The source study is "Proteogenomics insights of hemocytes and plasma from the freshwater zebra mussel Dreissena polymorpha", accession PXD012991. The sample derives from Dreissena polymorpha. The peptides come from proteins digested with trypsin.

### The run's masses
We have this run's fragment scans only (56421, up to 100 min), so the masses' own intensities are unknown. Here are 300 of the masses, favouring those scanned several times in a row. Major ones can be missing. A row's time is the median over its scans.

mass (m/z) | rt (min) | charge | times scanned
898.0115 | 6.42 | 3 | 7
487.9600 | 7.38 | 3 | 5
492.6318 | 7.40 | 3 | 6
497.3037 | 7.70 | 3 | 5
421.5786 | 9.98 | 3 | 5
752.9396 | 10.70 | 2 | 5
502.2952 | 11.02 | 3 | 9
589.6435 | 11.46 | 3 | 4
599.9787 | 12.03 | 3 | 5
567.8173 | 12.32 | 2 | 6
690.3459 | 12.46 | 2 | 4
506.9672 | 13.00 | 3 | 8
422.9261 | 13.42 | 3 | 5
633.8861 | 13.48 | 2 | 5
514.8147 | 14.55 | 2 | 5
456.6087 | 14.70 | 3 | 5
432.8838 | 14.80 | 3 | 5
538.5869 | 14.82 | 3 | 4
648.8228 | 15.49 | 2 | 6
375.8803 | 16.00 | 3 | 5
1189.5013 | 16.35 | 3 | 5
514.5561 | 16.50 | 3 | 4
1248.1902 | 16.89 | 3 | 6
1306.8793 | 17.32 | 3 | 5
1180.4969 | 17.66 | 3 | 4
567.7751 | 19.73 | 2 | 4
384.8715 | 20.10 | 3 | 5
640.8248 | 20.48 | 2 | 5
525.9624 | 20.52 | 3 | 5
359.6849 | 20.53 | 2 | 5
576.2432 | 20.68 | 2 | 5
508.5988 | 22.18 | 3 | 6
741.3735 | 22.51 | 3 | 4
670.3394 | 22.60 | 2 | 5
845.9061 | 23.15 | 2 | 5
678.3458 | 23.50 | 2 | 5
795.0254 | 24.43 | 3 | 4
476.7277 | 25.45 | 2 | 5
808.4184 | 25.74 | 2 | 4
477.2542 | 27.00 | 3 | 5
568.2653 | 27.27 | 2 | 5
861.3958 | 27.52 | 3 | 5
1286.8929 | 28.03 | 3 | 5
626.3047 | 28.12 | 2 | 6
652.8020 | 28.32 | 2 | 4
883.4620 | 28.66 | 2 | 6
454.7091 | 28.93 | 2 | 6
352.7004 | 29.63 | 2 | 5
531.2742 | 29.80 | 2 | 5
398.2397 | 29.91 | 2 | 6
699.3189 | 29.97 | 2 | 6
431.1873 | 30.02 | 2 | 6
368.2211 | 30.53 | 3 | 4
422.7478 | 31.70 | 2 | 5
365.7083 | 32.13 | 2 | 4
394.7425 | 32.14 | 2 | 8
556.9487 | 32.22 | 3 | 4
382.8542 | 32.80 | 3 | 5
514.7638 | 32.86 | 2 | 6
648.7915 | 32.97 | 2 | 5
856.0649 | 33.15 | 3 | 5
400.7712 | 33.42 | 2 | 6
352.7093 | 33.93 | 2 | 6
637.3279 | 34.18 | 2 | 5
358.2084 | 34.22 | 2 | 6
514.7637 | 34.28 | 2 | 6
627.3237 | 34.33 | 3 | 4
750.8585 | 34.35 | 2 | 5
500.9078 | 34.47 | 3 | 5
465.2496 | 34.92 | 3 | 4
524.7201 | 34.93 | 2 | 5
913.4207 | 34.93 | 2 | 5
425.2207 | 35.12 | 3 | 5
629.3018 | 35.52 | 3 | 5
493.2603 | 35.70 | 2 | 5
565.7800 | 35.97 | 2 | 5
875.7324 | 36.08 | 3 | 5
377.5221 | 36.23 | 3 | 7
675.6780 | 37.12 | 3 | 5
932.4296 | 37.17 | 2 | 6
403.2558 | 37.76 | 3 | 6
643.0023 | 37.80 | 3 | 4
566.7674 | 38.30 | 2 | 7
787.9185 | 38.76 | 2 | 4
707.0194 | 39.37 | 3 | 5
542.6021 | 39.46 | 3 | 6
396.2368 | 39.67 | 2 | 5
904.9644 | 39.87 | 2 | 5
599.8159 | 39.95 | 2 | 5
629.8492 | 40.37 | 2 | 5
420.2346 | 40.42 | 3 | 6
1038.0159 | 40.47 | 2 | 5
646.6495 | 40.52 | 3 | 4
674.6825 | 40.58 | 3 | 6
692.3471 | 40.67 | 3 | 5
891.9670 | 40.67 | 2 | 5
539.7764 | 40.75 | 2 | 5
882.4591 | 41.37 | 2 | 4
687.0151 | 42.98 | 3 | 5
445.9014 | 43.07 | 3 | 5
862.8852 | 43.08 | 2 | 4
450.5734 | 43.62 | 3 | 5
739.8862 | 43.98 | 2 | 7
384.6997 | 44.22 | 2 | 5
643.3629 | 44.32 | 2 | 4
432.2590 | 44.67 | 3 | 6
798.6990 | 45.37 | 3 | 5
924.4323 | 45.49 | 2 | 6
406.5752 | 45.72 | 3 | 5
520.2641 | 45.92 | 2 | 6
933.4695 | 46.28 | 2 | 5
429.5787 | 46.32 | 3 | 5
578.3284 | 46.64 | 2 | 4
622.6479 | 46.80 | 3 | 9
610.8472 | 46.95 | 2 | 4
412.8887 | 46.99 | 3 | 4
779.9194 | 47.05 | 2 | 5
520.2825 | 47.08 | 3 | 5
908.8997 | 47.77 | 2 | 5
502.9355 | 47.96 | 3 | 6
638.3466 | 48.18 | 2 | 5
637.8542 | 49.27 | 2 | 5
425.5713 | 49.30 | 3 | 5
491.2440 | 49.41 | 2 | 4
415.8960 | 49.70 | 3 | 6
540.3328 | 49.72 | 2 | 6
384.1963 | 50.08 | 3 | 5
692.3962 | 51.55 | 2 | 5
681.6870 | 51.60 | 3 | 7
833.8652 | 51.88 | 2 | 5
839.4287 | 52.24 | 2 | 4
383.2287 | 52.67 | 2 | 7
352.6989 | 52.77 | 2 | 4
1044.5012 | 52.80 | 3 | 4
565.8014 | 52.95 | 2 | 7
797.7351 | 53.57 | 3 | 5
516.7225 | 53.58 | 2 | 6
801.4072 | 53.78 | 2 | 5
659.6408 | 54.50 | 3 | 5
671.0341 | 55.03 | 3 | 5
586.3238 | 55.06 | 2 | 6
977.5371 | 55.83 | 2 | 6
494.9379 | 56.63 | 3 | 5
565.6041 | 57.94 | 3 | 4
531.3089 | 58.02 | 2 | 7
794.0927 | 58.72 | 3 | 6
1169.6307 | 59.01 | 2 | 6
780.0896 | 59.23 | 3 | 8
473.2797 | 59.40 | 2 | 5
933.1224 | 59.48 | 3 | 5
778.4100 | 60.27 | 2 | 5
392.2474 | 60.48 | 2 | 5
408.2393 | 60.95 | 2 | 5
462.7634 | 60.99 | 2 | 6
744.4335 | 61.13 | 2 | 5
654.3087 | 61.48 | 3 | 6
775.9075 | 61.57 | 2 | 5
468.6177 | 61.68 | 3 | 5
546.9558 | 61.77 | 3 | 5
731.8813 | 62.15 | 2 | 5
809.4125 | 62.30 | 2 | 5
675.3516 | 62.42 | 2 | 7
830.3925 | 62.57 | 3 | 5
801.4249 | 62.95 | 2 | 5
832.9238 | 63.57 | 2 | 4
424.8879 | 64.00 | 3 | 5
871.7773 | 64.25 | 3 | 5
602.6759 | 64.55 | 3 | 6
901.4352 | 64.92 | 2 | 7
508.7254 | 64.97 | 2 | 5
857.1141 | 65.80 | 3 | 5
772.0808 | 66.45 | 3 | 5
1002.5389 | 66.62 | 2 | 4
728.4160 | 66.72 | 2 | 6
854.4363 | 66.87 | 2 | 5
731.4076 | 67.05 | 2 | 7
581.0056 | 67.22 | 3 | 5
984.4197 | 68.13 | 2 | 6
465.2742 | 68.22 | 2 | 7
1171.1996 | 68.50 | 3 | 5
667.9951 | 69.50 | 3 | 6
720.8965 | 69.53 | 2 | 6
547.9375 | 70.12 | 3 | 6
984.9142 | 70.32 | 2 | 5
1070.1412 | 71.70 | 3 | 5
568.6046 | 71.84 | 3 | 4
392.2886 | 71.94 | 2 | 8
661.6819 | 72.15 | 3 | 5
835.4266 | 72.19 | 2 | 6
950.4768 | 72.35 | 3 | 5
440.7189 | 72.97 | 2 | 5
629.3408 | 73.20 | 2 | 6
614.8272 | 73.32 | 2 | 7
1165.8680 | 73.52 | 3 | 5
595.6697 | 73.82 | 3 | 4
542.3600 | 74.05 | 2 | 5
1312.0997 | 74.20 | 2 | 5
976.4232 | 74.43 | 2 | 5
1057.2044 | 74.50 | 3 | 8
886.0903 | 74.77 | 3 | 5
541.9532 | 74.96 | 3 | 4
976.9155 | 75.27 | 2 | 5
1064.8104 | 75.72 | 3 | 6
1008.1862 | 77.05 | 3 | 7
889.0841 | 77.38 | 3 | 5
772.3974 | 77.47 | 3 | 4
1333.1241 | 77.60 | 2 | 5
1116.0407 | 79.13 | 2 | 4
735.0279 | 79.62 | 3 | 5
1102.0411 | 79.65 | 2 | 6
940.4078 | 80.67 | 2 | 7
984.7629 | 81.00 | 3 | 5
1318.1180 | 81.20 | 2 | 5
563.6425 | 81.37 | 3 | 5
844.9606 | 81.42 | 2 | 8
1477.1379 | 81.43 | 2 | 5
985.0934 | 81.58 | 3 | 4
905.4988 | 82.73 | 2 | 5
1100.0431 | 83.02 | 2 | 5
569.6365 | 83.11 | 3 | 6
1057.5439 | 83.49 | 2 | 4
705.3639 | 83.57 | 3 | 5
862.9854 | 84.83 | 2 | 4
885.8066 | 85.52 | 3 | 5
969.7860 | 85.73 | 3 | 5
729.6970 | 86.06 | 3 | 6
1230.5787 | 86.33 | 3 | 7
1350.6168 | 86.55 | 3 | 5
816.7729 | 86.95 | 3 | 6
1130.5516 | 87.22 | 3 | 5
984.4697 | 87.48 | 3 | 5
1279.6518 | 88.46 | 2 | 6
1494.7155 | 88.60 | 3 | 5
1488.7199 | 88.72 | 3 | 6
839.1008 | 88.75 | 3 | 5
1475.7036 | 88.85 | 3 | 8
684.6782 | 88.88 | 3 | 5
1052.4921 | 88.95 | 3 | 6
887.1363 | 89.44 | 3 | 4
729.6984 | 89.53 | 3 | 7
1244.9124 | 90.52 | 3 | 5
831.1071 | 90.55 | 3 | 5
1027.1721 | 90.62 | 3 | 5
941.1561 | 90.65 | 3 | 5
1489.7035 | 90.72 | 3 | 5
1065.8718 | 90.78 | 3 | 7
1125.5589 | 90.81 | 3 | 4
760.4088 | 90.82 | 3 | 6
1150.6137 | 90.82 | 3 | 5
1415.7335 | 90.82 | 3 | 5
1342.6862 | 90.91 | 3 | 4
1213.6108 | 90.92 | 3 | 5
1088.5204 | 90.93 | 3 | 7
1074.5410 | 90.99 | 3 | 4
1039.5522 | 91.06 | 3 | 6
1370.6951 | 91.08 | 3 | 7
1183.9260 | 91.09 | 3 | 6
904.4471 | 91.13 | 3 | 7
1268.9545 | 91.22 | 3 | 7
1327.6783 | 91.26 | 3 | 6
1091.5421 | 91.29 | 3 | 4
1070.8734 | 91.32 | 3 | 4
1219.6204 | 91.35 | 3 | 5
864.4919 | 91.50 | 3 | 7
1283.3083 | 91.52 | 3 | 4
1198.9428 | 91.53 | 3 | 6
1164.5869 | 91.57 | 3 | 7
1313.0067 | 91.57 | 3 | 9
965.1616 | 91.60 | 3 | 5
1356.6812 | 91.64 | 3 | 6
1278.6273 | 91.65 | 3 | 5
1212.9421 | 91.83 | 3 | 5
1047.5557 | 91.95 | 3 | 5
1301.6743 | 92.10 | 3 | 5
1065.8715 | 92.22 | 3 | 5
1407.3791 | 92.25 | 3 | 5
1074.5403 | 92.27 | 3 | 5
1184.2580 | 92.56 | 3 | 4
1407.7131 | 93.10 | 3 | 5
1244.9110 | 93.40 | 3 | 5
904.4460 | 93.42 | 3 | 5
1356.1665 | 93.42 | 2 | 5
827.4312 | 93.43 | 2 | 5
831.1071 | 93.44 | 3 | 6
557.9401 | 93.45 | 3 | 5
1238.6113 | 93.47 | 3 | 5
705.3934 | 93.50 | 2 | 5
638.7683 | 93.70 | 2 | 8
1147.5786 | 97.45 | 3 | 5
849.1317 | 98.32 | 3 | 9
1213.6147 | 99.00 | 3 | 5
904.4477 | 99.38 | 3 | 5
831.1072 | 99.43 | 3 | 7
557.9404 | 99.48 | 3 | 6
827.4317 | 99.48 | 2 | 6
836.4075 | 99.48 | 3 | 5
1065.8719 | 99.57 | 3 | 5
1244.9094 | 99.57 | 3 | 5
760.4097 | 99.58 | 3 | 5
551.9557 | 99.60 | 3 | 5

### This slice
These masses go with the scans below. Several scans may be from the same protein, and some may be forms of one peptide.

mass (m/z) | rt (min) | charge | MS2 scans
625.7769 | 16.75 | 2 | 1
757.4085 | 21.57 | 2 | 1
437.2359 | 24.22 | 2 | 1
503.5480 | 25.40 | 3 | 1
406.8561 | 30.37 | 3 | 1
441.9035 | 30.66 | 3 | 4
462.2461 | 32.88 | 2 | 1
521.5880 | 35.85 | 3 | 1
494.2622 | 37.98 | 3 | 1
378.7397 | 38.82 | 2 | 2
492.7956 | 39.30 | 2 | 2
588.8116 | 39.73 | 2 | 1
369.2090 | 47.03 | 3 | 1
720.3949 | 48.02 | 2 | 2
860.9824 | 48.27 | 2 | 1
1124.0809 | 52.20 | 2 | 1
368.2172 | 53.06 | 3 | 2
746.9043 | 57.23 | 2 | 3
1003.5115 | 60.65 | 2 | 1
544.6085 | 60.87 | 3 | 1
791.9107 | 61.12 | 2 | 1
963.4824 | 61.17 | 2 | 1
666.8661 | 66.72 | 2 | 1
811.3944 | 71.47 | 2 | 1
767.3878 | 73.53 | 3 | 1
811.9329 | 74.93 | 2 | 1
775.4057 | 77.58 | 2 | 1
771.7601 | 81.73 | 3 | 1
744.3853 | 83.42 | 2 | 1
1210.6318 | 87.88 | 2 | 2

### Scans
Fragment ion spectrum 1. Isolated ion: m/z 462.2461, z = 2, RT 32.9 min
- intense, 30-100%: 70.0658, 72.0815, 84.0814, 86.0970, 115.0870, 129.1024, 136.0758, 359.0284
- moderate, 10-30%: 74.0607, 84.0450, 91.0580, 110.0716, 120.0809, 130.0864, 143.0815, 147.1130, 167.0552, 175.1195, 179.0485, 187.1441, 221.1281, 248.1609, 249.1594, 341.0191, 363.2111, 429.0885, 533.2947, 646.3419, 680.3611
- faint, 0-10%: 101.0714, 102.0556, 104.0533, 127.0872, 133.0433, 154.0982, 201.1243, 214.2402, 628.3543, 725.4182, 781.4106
Best hit: AATFDAVTK
Posterior probability: 0.99
Other possibilities: n/a
Protein: Ras-related protein Rab (DPMN_187578, A0A9D4IAJ9)
Annotation:
mz,ion
72.0815,imm(V)
74.0607,imm(T)
84.0814,imm(K-NH3)
115.0870,a2
120.0809,imm(F)
129.1024,y1-H2O
130.0864,y1-NH3
143.0815,b2
147.1130,y1
201.1243,y4-NH3^2
248.1609,y2
533.2947,y5
680.3611,y6
781.4106,y7

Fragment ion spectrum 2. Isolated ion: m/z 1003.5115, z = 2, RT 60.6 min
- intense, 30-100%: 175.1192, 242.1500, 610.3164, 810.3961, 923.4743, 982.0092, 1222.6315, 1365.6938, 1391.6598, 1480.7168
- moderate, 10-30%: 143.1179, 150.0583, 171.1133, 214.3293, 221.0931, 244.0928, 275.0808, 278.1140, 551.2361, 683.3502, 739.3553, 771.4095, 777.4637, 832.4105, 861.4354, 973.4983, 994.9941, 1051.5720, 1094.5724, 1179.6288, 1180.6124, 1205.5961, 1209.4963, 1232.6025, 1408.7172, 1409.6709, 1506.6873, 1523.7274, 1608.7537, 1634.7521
Best hit: no reliable match

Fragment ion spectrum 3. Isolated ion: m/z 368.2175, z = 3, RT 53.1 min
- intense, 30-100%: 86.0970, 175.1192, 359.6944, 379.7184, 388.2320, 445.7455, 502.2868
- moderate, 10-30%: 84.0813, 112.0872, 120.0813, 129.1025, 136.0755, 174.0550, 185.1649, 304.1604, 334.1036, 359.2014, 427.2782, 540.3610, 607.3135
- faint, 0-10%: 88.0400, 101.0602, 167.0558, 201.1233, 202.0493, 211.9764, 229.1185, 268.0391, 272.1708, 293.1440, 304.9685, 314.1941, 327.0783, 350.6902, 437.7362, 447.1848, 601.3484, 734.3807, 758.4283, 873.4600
Best hit: unidentified

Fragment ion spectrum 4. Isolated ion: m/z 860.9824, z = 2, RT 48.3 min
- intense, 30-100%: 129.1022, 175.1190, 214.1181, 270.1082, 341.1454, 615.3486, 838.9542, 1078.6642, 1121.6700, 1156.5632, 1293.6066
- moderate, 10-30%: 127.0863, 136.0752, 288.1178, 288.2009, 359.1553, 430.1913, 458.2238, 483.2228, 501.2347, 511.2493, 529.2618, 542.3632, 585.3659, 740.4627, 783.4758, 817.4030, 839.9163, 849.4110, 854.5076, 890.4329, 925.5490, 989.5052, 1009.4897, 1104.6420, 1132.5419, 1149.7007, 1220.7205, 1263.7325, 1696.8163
Best hit: ADTAVAAPVAAPTPAK(carb)VK
Posterior probability: 0.75
Other possibilities: anything else (confidence 0.25)
Protein: H15 domain-containing protein (DPMN_003384, A0A9D4RUR2), if the peptide is right
Annotation:
mz,ion
129.1022,y1-H2O
270.1082,b3-H2O
288.1178,b3
341.1454,b4-H2O
359.1553,b4
458.2238,b5
511.2493,b6-H2O
529.2618,b6
585.3659,y5
783.4758,y7
854.5076,y8
925.5490,y9
1104.6420,y11-NH3
1121.6700,y11
1263.7325,y13

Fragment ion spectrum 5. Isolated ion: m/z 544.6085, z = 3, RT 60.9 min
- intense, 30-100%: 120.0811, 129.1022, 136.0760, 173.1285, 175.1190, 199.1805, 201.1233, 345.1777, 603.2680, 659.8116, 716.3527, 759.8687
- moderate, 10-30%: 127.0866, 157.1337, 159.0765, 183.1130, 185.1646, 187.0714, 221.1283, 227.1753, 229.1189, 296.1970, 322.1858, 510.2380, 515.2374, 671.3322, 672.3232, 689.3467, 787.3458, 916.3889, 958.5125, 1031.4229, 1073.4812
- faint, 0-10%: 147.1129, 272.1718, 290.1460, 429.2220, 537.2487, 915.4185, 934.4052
Best hit: LSLLDASQDGWRDR
Posterior probability: 0.99
Other possibilities: n/a
Protein: HP domain-containing protein (DPMN_182050, A0A9D4DGE7)
Annotation:
mz,ion
159.0765,int AS
173.1285,a2
175.1190,y1
183.1130,b2-H2O
187.0714,int DA
199.1805,int LL-CO
201.1233,b2
227.1753,int LL
229.1189,int LD
290.1460,y2
296.1970,b3-H2O
345.1777,y5^2
429.2220,y3-NH3
510.2380,y8^2
515.2374,int DGWR
603.2680,y10^2
659.8116,y11^2
671.3322,y5-H2O
672.3232,y5-NH3
689.3467,y5
716.3527,y12^2
759.8687,y13^2
787.3458,y6-NH3
1073.4812,y9-NH3

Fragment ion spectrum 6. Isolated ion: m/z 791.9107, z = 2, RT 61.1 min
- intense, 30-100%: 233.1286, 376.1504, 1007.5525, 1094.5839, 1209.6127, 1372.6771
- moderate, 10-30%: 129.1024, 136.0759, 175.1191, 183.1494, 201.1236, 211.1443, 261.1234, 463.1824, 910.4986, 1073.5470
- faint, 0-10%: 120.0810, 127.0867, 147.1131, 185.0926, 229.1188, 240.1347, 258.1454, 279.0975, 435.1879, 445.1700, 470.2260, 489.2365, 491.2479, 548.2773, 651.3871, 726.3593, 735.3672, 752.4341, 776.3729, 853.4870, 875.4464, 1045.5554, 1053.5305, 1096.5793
Best hit: LPYDSPGTTYTLVR
Posterior probability: 0.99
Other possibilities: n/a
Protein: Coatomer subunit gamma (DPMN_129937, A0A9D4JYQ5)
Annotation:
mz,ion
136.0759,imm(Y)
175.1191,y1
183.1494,a2
185.0926,int SP
211.1443,b2
233.1286,int PY-CO
261.1234,int PY
279.0975,int YD
376.1504,int PYD
463.1824,int PYDS
489.2365,b4
651.3871,y5
726.3593,y13-H2O^2
735.3672,y13^2
752.4341,y6
853.4870,y7
910.4986,y8
1007.5525,y9
1094.5839,y10
1209.6127,y11
1372.6771,y12

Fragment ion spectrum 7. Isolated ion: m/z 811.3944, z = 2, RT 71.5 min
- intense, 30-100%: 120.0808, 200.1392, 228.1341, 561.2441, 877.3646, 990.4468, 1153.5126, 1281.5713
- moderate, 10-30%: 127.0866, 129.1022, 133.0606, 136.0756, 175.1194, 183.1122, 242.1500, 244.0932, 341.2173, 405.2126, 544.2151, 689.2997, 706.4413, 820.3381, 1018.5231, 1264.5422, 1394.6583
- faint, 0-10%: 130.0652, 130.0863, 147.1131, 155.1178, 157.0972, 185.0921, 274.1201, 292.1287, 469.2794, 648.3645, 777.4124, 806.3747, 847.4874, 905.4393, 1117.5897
Best hit: NIIQYLGMQPC(cam)ER
Posterior probability: 0.99
Other possibilities: n/a
Protein: Coatomer subunit gamma (DPMN_129937, A0A9D4JYQ5)
Annotation:
mz,ion
136.0756,imm(Y)
175.1194,y1
200.1392,a2
228.1341,b2
242.1500,int IQ
292.1287,int QY
341.2173,b3
405.2126,int IQY
469.2794,b4
544.2151,y4-NH3
561.2441,y4
689.2997,y5
820.3381,y6
877.3646,y7
990.4468,y8
1153.5126,y9
1264.5422,y10-NH3
1281.5713,y10
1394.6583,y11

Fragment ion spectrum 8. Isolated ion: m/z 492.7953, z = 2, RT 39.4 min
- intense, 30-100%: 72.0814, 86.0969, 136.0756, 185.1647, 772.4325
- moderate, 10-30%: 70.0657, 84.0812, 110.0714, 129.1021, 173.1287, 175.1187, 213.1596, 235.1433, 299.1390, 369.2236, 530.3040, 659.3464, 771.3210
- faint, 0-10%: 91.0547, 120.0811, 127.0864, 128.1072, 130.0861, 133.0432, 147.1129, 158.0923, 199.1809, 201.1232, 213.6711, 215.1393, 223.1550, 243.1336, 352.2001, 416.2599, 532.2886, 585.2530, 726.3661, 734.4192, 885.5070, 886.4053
Best hit: VILENAAVR
Posterior probability: 0.99
Other possibilities: n/a
Protein: Coatomer subunit gamma (DPMN_129937, A0A9D4JYQ5)
Annotation:
mz,ion
72.0814,imm(V)
86.0969,imm(L/I)
158.0923,y1-NH3
175.1187,y1
185.1647,a2
213.1596,b2
215.1393,int LE-CO
243.1336,int LE
416.2599,y4
530.3040,y5
659.3464,y6
772.4325,y7
885.5070,y8

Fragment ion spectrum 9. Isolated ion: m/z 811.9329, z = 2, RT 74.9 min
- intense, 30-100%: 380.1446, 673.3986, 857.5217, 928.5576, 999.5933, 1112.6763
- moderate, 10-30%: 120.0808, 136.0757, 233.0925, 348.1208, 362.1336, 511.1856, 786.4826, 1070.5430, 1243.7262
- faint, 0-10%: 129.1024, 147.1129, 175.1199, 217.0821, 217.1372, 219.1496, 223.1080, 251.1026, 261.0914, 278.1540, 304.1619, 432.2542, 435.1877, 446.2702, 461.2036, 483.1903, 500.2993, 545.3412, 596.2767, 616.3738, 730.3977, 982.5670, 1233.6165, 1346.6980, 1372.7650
Best hit: YSEMIAAALGALKER
Posterior probability: 0.99
Other possibilities: n/a
Protein: H15 domain-containing protein (DPMN_003384, A0A9D4RUR2)
Annotation:
mz,ion
136.0757,imm(Y)
175.1199,y1
217.0821,int SE
223.1080,a2
233.0925,b2-H2O
251.1026,b2
261.0914,int EM
304.1619,y2
348.1208,int SEM
362.1336,b3-H2O
380.1446,b3
432.2542,y3
461.2036,int SEMI
483.1903,a4
500.2993,y10^2
511.1856,b4
545.3412,y4
616.3738,y5
673.3986,y6
730.3977,y14^2
786.4826,y7
857.5217,y8
928.5576,y9
982.5670,y10-NH3
999.5933,y10
1112.6763,y11
1243.7262,y12
1372.7650,y13

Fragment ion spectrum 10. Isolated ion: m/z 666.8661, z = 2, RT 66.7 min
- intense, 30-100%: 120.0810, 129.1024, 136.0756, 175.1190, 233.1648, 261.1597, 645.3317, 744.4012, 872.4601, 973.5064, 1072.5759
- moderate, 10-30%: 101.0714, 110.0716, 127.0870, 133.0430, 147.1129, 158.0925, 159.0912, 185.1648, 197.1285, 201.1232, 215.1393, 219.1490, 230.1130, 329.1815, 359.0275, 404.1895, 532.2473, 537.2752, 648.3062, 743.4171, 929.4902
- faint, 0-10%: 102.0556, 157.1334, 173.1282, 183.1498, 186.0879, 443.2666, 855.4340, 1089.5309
Best hit: FLVTQVLQNDR
Posterior probability: 0.99
Other possibilities: n/a
Protein: Ras-related protein Rab (DPMN_187578, A0A9D4IAJ9)
Annotation:
mz,ion
101.0714,imm(Q)
120.0810,imm(F)
158.0925,y1-NH3
173.1282,int VT-CO
175.1190,y1
201.1232,int VT
230.1130,int TQ
233.1648,a2
261.1597,b2
329.1815,int VTQ
404.1895,y3
443.2666,b4-H2O
532.2473,y4
645.3317,y5
744.4012,y6
855.4340,y7-NH3
872.4601,y7
973.5064,y8
1072.5759,y9

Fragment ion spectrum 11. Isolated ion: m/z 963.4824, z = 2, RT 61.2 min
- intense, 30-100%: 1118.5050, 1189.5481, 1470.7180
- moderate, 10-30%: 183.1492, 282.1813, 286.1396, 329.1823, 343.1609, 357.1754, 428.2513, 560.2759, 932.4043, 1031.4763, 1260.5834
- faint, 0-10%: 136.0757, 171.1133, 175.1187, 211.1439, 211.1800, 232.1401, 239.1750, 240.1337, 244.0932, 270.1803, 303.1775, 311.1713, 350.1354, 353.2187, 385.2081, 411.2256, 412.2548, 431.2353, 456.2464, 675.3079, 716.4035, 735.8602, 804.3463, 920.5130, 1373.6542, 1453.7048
Best hit: VADGLPLAASVQEDEQAGR
Posterior probability: 0.99
Other possibilities: n/a
Protein: Vesicle-trafficking protein SEC22b (DPMN_148282, A0A9D4FBK0)
Annotation:
mz,ion
171.1133,b2
175.1187,y1
183.1492,int LP-CO
211.1439,int LP
232.1401,y2
244.0932,int ADG
282.1813,int PLA
286.1396,b3
303.1775,y3
329.1823,int AASV
343.1609,b4
353.2187,int PLAA
357.1754,int VQE
428.2513,a5
431.2353,y4
456.2464,b5
560.2759,y5
675.3079,y6
735.8602,y14^2
804.3463,y7
932.4043,y8
1031.4763,y9
1118.5050,y10
1189.5481,y11
1260.5834,y12
1373.6542,y13
1453.7048,y14-NH3
1470.7180,y14

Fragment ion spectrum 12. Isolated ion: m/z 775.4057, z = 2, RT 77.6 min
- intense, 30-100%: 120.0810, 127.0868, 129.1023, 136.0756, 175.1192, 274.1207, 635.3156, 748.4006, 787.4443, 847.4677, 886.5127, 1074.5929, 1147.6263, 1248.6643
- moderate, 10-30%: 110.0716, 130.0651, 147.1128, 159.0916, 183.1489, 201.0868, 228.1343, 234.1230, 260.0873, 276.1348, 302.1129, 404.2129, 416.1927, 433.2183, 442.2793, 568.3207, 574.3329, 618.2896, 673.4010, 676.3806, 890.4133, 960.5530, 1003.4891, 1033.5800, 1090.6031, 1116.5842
Best hit: EAFQNLVIPSFER
Posterior probability: 0.99
Other possibilities: n/a
Protein: Enhancer of mRNA-decapping protein 4 C-terminal domain-containing protein (DPMN_097700, A0A9D4LC83)
Annotation:
mz,ion
120.0810,imm(F)
175.1192,y1
201.0868,b2
433.2183,y3-H2O
618.2896,y5-NH3
635.3156,y5
748.4006,y6
847.4677,y7
960.5530,y8
1074.5929,y9

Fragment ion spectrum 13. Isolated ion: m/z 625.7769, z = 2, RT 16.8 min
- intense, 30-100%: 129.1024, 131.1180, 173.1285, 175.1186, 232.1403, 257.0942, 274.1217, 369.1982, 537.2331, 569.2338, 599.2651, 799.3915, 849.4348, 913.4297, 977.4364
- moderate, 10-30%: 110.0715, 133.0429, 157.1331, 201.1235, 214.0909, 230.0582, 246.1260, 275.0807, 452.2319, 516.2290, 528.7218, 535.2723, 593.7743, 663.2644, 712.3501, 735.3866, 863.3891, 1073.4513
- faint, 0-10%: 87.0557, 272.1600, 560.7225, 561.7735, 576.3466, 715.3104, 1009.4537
Best hit: IC(cam)NSLM(ox)M(ox)HGR
Posterior probability: 0.99
Other possibilities: n/a
Protein: Small ribosomal subunit protein uS7 domain-containing protein (DPMN_147819, A0A9D4F8X7)
Annotation:
mz,ion
87.0557,imm(N)
110.0715,imm(H)
133.0429,imm(C(cam))
175.1186,y1
232.1403,y2
246.1260,a2
274.1217,b2
369.1982,y3
516.2290,y4
537.2331,y9-CH4SO^2
560.7225,y9-NH3^2
569.2338,y9^2
593.7743,parent-CH4SO^2
663.2644,y5
712.3501,y6-CH4SO
799.3915,y7-CH4SO
863.3891,y7
913.4297,y8-CH4SO
977.4364,y8

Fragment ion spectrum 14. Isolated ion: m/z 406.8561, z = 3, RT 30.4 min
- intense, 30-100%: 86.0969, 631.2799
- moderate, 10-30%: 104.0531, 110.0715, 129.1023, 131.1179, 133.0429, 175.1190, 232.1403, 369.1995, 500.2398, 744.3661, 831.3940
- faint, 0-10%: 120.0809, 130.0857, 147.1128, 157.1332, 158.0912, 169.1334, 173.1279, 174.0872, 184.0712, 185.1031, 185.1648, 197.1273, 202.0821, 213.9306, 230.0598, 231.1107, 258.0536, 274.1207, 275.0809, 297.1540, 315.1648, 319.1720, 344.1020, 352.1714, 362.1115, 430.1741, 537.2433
Compared with scan 13, the neutral mass is about 31.99 Da lighter. Shared peaks include scan 13's b2, y1, y2 and y3. Moved by the same mass: that scan's y5 to 631.2799, y7 to 831.3940.
Best hit: IC(cam)NSLMMHGR
Posterior probability: 0.99
Other possibilities: n/a
Protein: Small ribosomal subunit protein uS7 domain-containing protein (DPMN_147819, A0A9D4F8X7)
Annotation:
mz,ion
86.0969,imm(L/I)
104.0531,imm(M)
110.0715,imm(H)
133.0429,imm(C(cam))
158.0912,y1-NH3
174.0872,int NS-CO
175.1190,y1
184.0712,int NS-H2O
185.1031,y3^2
202.0821,int NS
232.1403,y2
274.1207,b2
275.0809,int C(cam)N
297.1540,int NSL-H2O
315.1648,int NSL
344.1020,int C(cam)NS-H2O
352.1714,y3-NH3
362.1115,int C(cam)NS
369.1995,y3
500.2398,y4
631.2799,y5
744.3661,y6
831.3940,y7

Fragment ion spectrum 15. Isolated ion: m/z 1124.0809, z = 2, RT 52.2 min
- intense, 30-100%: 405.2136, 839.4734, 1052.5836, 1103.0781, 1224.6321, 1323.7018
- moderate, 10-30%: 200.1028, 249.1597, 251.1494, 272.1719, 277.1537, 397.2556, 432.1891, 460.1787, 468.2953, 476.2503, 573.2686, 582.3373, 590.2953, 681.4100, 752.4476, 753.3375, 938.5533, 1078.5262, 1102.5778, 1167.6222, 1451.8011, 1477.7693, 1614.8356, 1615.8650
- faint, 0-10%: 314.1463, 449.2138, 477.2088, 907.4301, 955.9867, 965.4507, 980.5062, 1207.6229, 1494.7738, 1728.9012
Best hit: YIQANYK(carb)VGDNVSAVNAHLK
Posterior probability: 0.90
Other possibilities: n/a
Protein: H15 domain-containing protein (DPMN_003384, A0A9D4RUR2)
Annotation:
mz,ion
200.1028,int QA
249.1597,a2
251.1494,int HL
277.1537,b2
314.1463,int QAN
397.2556,y3
405.2136,b3
449.2138,int NYK(carb)
468.2953,y4
476.2503,b4
477.2088,int QANY
573.2686,b5-NH3
582.3373,y5
590.2953,b5
681.4100,y6
752.4476,y7
839.4734,y8
907.4301,b7-NH3
938.5533,y9
1052.5836,y10
1167.6222,y11
1207.6229,y12-NH3
1224.6321,y12
1323.7018,y13
1477.7693,y14-NH3

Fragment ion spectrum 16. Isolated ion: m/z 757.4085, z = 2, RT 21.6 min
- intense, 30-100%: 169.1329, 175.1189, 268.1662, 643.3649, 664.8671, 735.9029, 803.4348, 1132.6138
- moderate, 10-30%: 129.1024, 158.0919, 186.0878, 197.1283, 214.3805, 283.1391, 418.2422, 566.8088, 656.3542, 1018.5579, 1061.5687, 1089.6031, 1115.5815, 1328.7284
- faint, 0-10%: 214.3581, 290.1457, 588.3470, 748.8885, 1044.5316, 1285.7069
Best hit: NAPVASK(carb)SQAVKDR
Posterior probability: 0.90
Other possibilities: n/a
Protein: Actin-related protein 2/3 complex subunit 5 (DPMN_111795, A0A9D4KEX7)
Annotation:
mz,ion
158.0919,a2
169.1329,int PV-CO
175.1189,y1
186.0878,b2
197.1283,int PV
268.1662,int APV
283.1391,b3
290.1457,y2
418.2422,y3
566.8088,y10^2
588.3470,y5
656.3542,y12-NH3^2
664.8671,y12^2
748.8885,parent-NH3^2
803.4348,y7
1044.5316,y9-NH3
1061.5687,y9
1115.5815,y10-NH3
1132.6138,y10
1328.7284,y12

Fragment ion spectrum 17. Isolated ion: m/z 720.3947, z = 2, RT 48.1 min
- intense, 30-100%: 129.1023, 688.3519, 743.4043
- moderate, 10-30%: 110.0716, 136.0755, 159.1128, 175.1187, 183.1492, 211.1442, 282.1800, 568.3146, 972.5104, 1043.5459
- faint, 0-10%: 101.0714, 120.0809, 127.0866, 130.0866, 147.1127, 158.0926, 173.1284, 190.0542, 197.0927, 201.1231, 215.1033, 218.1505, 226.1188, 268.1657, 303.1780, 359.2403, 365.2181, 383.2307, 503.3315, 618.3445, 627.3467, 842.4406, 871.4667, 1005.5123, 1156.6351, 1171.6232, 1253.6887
Best hit: SVPLATQPLTEQR
Posterior probability: 0.99
Other possibilities: n/a
Protein: Coatomer subunit gamma (DPMN_129937, A0A9D4JYQ5)
Annotation:
mz,ion
101.0714,imm(Q)
158.0926,y1-NH3
159.1128,a2
175.1187,y1
282.1800,int PLA
303.1780,y2
383.2307,int PLAT
618.3445,y11-H2O^2
627.3467,y11^2
743.4043,y6
871.4667,y7
972.5104,y8
1043.5459,y9
1156.6351,y10
1253.6887,y11

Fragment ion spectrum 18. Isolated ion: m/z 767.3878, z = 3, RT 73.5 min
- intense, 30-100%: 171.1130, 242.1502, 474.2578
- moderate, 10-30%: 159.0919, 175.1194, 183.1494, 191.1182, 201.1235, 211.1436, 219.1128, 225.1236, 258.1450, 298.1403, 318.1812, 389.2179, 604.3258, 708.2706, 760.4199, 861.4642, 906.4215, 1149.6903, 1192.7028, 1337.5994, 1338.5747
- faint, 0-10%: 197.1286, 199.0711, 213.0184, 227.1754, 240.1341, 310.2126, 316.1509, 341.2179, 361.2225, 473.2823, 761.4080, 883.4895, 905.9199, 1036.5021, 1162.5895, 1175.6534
Best hit: ESVLIISTDPAHNISDAFNQK picked at isotope +1
Posterior probability: 0.55
Other possibilities: anything else (confidence 0.45)
Protein: ArsA/GET3 Anion-transporting ATPase-like domain-containing protein (DPMN_137526, A0A9D4JES5), if the peptide is right
Annotation:
mz,ion
199.0711,b2-H2O
258.1450,y2-NH3
298.1403,b3-H2O
316.1509,b3
389.2179,y3
1036.5021,y9

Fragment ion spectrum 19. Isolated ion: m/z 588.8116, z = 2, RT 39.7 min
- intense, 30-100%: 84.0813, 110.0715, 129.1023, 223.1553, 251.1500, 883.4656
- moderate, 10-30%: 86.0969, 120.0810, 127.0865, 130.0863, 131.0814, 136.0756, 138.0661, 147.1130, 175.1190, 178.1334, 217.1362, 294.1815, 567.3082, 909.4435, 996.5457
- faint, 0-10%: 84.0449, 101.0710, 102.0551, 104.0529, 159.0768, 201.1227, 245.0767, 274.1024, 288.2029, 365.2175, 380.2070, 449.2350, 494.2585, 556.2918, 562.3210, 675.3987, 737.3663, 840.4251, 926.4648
Best hit: SADEVLLSSQK
Posterior probability: 0.90
Other possibilities: n/a
Protein: Sorting nexin/Vps5-like C-terminal domain-containing protein (DPMN_098889, A0A9D4R6S2)
Annotation:
mz,ion
84.0449,imm(E-H2O)
84.0813,imm(K-NH3)
86.0969,imm(L/I)
101.0710,imm(Q)
102.0551,imm(E)
129.1023,y1-H2O
130.0863,y1-NH3
131.0814,a2
147.1130,y1
159.0768,b2
274.1024,b3
449.2350,y4
562.3210,y5
675.3987,y6

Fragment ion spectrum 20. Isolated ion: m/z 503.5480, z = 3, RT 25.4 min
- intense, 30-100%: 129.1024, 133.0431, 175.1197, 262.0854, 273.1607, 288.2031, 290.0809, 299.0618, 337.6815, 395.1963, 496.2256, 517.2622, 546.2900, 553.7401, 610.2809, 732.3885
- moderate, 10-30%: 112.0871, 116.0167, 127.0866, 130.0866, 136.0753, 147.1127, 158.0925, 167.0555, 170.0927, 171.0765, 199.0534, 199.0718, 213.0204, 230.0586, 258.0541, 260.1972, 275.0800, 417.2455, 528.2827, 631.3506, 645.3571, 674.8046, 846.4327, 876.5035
Best hit: C(cam)ELDSDDEVRDR
Posterior probability: 0.99
Other possibilities: n/a
Protein: Coatomer subunit gamma (DPMN_129937, A0A9D4JYQ5)
Annotation:
mz,ion
112.0871,imm(R-NH3)
133.0431,a1
158.0925,y1-NH3
175.1197,y1
262.0854,a2
273.1607,y4^2
290.0809,b2
337.6815,y5^2
395.1963,y6^2
496.2256,y8^2
553.7401,y9^2
610.2809,y10^2
674.8046,y11^2

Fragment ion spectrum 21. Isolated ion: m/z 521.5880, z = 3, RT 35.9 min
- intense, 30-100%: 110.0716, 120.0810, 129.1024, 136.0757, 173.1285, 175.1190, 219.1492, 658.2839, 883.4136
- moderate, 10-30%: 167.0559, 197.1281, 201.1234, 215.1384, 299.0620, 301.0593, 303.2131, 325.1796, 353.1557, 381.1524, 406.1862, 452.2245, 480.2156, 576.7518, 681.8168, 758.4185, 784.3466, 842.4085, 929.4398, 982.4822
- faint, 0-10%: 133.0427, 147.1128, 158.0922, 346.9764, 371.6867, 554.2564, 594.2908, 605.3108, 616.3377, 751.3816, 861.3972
Best hit: SLGADHVVTEEYSR
Posterior probability: 0.90
Other possibilities: n/a
Protein: Enoyl-[acyl-carrier-protein] reductase, mitochondrial (DPMN_128372, A0A9D4H3S2)
Annotation:
mz,ion
110.0716,imm(H)
136.0757,imm(Y)
158.0922,y1-NH3
173.1285,a2
175.1190,y1
201.1234,b2
381.1524,int GADH
554.2564,y4
681.8168,y12^2
784.3466,y6
883.4136,y7
982.4822,y8

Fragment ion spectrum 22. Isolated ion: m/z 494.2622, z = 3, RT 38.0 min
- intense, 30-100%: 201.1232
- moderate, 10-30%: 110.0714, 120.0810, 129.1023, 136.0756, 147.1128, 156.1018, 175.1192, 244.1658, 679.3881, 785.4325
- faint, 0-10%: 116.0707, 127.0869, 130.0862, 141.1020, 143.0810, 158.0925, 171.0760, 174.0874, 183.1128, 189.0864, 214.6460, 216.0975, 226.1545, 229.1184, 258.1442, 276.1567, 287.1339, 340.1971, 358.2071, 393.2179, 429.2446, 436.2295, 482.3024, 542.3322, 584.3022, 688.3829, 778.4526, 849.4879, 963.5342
Best hit: DISTTNAVHIANPK
Posterior probability: 0.99
Other possibilities: n/a
Protein: Phenylalanyl tRNA synthetase beta chain core domain-containing protein (DPMN_130578, A0A9D4H7U7)
Annotation:
mz,ion
110.0714,imm(H)
129.1023,y1-H2O
130.0862,y1-NH3
147.1128,y1
171.0760,int ST-H2O
189.0864,int ST
201.1232,a2
216.0975,int TN
226.1545,y2-H2O
229.1184,b2
244.1658,y2
287.1339,int TNA
340.1971,y6^2
358.2071,y3
429.2446,y4
436.2295,int HIAN
542.3322,y5
679.3881,y6
778.4526,y7
849.4879,y8
963.5342,y9

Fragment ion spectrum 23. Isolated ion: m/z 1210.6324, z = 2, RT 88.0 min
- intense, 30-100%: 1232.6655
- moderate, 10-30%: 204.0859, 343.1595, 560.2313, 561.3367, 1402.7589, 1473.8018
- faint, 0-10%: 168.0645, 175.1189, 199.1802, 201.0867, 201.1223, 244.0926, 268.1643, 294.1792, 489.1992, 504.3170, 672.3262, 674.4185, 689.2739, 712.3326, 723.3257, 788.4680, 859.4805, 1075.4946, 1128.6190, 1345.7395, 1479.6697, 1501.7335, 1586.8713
Best hit: QDVYAEQLAGIPEFANLGPLFK
Posterior probability: 0.99
Other possibilities: n/a
Protein: Coatomer subunit gamma (DPMN_129937, A0A9D4JYQ5)
Annotation:
mz,ion
201.0867,int AE
244.0926,b2
268.1643,int GIP
294.1792,y2
343.1595,b3
489.1992,b4-NH3
504.3170,y4
560.2313,b5-NH3
561.3367,y5
674.4185,y6
689.2739,b6-NH3
788.4680,y7
1075.4946,b10
1232.6655,y11
1345.7395,y12
1402.7589,y13
1473.8018,y14
1586.8713,y15

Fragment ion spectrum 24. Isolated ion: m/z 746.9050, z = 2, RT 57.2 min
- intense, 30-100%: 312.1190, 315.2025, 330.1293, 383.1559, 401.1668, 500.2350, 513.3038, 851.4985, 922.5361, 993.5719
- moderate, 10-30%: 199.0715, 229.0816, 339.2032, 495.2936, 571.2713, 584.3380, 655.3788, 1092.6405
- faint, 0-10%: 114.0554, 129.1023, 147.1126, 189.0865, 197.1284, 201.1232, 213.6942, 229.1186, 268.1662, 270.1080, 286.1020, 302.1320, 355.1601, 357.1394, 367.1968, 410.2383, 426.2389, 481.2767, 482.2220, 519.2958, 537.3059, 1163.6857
Best hit: (ac)-ADTAVAAPVAAPTPAK
Posterior probability: 0.99
Other possibilities: n/a
Protein: H15 domain-containing protein (DPMN_003384, A0A9D4RUR2)
Annotation:
mz,ion
114.0554,b1
129.1023,y1-H2O
147.1126,y1
197.1284,int PV
201.1232,y2-NH3
229.0816,b2
268.1662,int APV
302.1320,a3
312.1190,b3-H2O
315.2025,y3
330.1293,b3
339.2032,int VAAP
367.1968,int APTP
383.1559,b4-H2O
401.1668,b4
482.2220,b5-H2O
495.2936,y5-H2O
500.2350,b5
513.3038,y5
537.3059,int PVAAPT
571.2713,b6
584.3380,y6
655.3788,y7
851.4985,y9
922.5361,y10
993.5719,y11
1092.6405,y12
1163.6857,y13

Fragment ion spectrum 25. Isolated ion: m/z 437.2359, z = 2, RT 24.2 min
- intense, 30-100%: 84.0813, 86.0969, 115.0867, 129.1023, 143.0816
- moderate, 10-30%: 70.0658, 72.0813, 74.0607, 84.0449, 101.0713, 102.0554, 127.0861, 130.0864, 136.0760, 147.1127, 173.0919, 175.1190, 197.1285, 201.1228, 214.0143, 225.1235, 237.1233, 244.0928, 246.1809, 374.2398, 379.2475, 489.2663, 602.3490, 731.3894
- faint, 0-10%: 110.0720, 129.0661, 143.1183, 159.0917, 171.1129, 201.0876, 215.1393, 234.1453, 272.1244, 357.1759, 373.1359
Best hit: AAEIDGAVK
Posterior probability: 0.99
Other possibilities: n/a
Protein: Actin-related protein 2/3 complex subunit 5 (DPMN_111795, A0A9D4KEX7)
Annotation:
mz,ion
72.0813,imm(V)
84.0449,imm(E-H2O)
84.0813,imm(K-NH3)
86.0969,imm(L/I)
101.0713,int GA-CO
102.0554,imm(E)
115.0867,a2
129.0661,int GA
129.1023,y1-H2O
130.0864,y1-NH3
143.0816,b2
143.1183,int AV-CO
147.1127,y1
171.1129,int AV
173.0919,int AE-CO
201.0876,int AE
244.0928,int DGA
246.1809,y2
272.1244,b3
357.1759,int IDGA
374.2398,y4
489.2663,y5
602.3490,y6
731.3894,y7

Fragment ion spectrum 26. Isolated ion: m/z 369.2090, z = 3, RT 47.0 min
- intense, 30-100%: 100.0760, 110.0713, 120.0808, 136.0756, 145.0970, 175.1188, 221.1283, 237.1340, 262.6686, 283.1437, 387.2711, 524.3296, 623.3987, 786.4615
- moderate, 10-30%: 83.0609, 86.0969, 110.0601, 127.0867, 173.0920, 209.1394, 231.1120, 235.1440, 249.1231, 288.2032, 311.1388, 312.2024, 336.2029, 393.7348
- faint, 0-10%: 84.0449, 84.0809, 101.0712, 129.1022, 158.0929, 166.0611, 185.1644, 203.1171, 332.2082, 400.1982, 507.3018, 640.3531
Best hit: ATFYVHVLR
Posterior probability: 0.99
Other possibilities: n/a
Protein: Coatomer subunit gamma (DPMN_129937, A0A9D4JYQ5)
Annotation:
mz,ion
86.0969,imm(L/I)
110.0713,imm(H)
120.0808,imm(F)
136.0756,imm(Y)
145.0970,a2
158.0929,y1-NH3
173.0920,b2
175.1188,y1
209.1394,int VH-CO
221.1283,int TF-CO
231.1120,int TF-H2O
237.1340,int VH
249.1231,int TF
262.6686,y4^2
283.1437,int FY-CO
288.2032,y2
311.1388,int FY
312.2024,y5^2
336.2029,int VHV
387.2711,y3
393.7348,y6^2
400.1982,int YVH
507.3018,y4-NH3
524.3296,y4
623.3987,y5
786.4615,y6

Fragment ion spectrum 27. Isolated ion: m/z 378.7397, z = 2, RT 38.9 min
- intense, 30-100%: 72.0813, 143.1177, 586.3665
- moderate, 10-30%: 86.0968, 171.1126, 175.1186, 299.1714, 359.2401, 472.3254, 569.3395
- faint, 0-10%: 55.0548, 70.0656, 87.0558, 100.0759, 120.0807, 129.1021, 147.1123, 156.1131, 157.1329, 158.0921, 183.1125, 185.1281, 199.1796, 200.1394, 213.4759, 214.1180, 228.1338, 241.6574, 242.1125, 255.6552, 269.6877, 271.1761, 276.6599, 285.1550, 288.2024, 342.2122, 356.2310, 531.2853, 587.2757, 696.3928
Best hit: AVNLAIR
Posterior probability: 0.95
Other possibilities: n/a
Protein: Actin-related protein 2/3 complex subunit 5 (DPMN_111795, A0A9D4KEX7)
Annotation:
mz,ion
72.0813,imm(V)
86.0968,imm(L/I)
87.0558,imm(N)
143.1177,a2
157.1329,int LA-CO
158.0921,y1-NH3
171.1126,b2
175.1186,y1
185.1281,int LA
200.1394,int NL-CO
214.1180,int VN
228.1338,int NL
271.1761,y2-NH3
285.1550,b3
288.2024,y2
299.1714,int NLA
342.2122,y3-NH3
359.2401,y3
472.3254,y4
569.3395,y5-NH3
586.3665,y5

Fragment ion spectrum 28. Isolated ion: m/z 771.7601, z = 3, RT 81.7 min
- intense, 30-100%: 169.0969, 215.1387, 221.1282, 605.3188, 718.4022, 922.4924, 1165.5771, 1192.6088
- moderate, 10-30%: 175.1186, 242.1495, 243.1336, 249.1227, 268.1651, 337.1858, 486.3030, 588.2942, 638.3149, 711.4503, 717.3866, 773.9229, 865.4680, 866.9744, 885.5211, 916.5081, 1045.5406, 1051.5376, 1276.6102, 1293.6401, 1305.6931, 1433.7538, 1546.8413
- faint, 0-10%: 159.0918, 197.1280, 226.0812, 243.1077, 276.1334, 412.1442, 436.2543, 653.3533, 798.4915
Best hit: ELAPAVSVLQLFC(cam)SSPKPTLR
Posterior probability: 0.99
Other possibilities: n/a
Protein: Coatomer subunit gamma (DPMN_129937, A0A9D4JYQ5)
Annotation:
mz,ion
175.1186,y1
215.1387,a2
243.1336,b2
268.1651,int PAV
486.3030,y4
588.2942,y10-NH3^2
653.3533,y11^2
711.4503,y6
717.3866,y12^2
773.9229,y13^2
866.9744,y15^2
885.5211,y8
916.5081,y16^2
1045.5406,y9
1192.6088,y10
1305.6931,y11
1433.7538,y12
1546.8413,y13
Another precursor seems to contribute: TFQNEGFLPFWR [z=2] - b2 249.1227, y4 605.3188, y5 718.4022, y6 865.4680, y7 922.4924, y8 1051.5376, y9 1165.5771, y10 1293.6401

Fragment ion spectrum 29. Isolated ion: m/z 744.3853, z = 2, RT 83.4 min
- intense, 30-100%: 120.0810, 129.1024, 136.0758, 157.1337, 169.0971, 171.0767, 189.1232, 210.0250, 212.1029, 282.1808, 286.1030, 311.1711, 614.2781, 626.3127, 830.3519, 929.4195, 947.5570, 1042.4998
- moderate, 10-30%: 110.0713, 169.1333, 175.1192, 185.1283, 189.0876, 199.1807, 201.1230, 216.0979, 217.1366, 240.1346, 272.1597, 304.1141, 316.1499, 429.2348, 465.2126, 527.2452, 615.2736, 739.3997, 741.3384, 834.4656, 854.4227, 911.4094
Best hit: STDPNVSEVLVSAIG
Posterior probability: 0.99
Other possibilities: n/a
Protein: Coatomer subunit gamma (DPMN_129937, A0A9D4JYQ5)
Annotation:
mz,ion
171.0767,b2-H2O
189.0876,b2
189.1232,y2
272.1597,int SAI
286.1030,b3-H2O
304.1141,b3
311.1711,int PNV
316.1499,int VSE
429.2348,int SEVL
527.2452,int PNVSE
614.2781,b6
626.3127,int PNVSEV
830.3519,b8
911.4094,b9-H2O
929.4195,b9
1042.4998,b10

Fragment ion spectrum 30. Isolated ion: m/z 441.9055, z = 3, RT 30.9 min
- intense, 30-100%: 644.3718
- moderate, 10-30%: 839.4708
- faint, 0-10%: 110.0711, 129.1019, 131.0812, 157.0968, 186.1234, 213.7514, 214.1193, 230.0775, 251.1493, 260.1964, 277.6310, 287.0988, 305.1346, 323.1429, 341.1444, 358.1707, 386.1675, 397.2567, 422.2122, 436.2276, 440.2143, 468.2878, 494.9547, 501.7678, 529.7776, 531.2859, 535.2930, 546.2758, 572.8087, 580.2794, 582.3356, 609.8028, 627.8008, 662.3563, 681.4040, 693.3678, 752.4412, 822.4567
Against scan 15, this peptide measures about 923.45 Da lighter. Shared peaks include that scan's y3, y4, y5, y6, y7 and y8.
Best hit: VGDNVSAVNAHLK
Posterior probability: 0.99
Other possibilities: n/a
Protein: H15 domain-containing protein (DPMN_003384, A0A9D4RUR2)
Annotation:
mz,ion
110.0711,imm(H)
129.1019,a2
157.0968,b2
260.1964,y2
287.0988,int GDN
358.1707,a4
386.1675,b4
397.2567,y3
422.2122,int VNAH
436.2276,parent-NH3^3
468.2878,y4
582.3356,y5
662.3563,parent^2
681.4040,y6
752.4412,y7
839.4708,y8

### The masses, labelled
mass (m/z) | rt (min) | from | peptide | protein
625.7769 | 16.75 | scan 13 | IC(cam)NSLM(ox)M(ox)HGR | Small ribosomal subunit protein uS7 domain-containing protein (A0A9D4F8X7)
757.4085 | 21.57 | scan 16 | NAPVASK(carb)SQAVKDR | Actin-related protein 2/3 complex subunit 5 (A0A9D4KEX7)
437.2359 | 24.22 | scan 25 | AAEIDGAVK | Actin-related protein 2/3 complex subunit 5 (A0A9D4KEX7)
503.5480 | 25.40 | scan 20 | C(cam)ELDSDDEVRDR | Coatomer subunit gamma (A0A9D4JYQ5)
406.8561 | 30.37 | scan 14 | IC(cam)NSLMMHGR | Small ribosomal subunit protein uS7 domain-containing protein (A0A9D4F8X7)
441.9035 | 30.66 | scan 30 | VGDNVSAVNAHLK | H15 domain-containing protein (A0A9D4RUR2)
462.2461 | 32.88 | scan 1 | AATFDAVTK | Ras-related protein Rab (A0A9D4IAJ9)
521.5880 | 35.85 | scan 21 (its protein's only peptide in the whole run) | SLGADHVVTEEYSR | Enoyl-[acyl-carrier-protein] reductase, mitochondrial (A0A9D4H3S2) (rests on one peptide)
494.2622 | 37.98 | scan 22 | DISTTNAVHIANPK | Phenylalanyl tRNA synthetase beta chain core domain-containing protein (A0A9D4H7U7)
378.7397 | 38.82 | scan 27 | AVNLAIR | Actin-related protein 2/3 complex subunit 5 (A0A9D4KEX7)
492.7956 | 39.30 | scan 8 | VILENAAVR | Coatomer subunit gamma (A0A9D4JYQ5)
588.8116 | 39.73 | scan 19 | SADEVLLSSQK | Sorting nexin/Vps5-like C-terminal domain-containing protein (A0A9D4R6S2)
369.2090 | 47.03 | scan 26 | ATFYVHVLR | Coatomer subunit gamma (A0A9D4JYQ5)
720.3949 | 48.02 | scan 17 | SVPLATQPLTEQR | Coatomer subunit gamma (A0A9D4JYQ5)
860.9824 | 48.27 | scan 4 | ADTAVAAPVAAPTPAK(carb)VK (uncertain) | H15 domain-containing protein (A0A9D4RUR2), if the peptide is right
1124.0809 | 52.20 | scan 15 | YIQANYK(carb)VGDNVSAVNAHLK | H15 domain-containing protein (A0A9D4RUR2)
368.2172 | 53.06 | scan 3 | unknown | -
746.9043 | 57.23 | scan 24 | (ac)-ADTAVAAPVAAPTPAK | H15 domain-containing protein (A0A9D4RUR2)
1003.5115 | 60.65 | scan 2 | unknown | -
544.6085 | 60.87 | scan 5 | LSLLDASQDGWRDR | HP domain-containing protein (A0A9D4DGE7)
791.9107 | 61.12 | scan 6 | LPYDSPGTTYTLVR | Coatomer subunit gamma (A0A9D4JYQ5)
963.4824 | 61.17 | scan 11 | VADGLPLAASVQEDEQAGR | Vesicle-trafficking protein SEC22b (A0A9D4FBK0)
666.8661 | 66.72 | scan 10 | FLVTQVLQNDR | Ras-related protein Rab (A0A9D4IAJ9)
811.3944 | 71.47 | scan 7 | NIIQYLGMQPC(cam)ER | Coatomer subunit gamma (A0A9D4JYQ5)
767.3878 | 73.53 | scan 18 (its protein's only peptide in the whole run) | ESVLIISTDPAHNISDAFNQK picked at isotope +1 (uncertain) | ArsA/GET3 Anion-transporting ATPase-like domain-containing protein (A0A9D4JES5), if the peptide is right (rests on one peptide)
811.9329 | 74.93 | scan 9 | YSEMIAAALGALKER | H15 domain-containing protein (A0A9D4RUR2)
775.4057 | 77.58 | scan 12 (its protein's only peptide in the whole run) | EAFQNLVIPSFER | Enhancer of mRNA-decapping protein 4 C-terminal domain-containing protein (A0A9D4LC83) (rests on one peptide)
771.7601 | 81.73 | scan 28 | ELAPAVSVLQLFC(cam)SSPKPTLR | Coatomer subunit gamma (A0A9D4JYQ5)
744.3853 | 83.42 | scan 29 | STDPNVSEVLVSAIG | Coatomer subunit gamma (A0A9D4JYQ5)
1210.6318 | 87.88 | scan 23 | QDVYAEQLAGIPEFANLGPLFK | Coatomer subunit gamma (A0A9D4JYQ5)

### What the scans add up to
- Scans 1 and 10: 2 peptides of Ras-related protein Rab (DPMN_187578, A0A9D4IAJ9). These scans cover residues 97-105 and 174-184 of its 215 residues.
- Scans 6, 7, 8, 17, 20, 23, 26, 28 and 29: 9 peptides of Coatomer subunit gamma (DPMN_129937, A0A9D4JYQ5). These scans cover residues 232-252, 428-436, 464-484, 526-538, 564-585, 652-665, 756-768 and 814-828 of its 828 residues.
- Scans 9, 15, 24 and 30: 4 peptides of H15 domain-containing protein (DPMN_003384, A0A9D4RUR2). These scans cover residues 2-17, 33-47 and 58-77 of its 199 residues. Scan 4 may belong here too.
- Scans 16, 25 and 27: 3 peptides of Actin-related protein 2/3 complex subunit 5 (DPMN_111795, A0A9D4KEX7). These scans cover residues 47-67 and 74-82 of its 137 residues.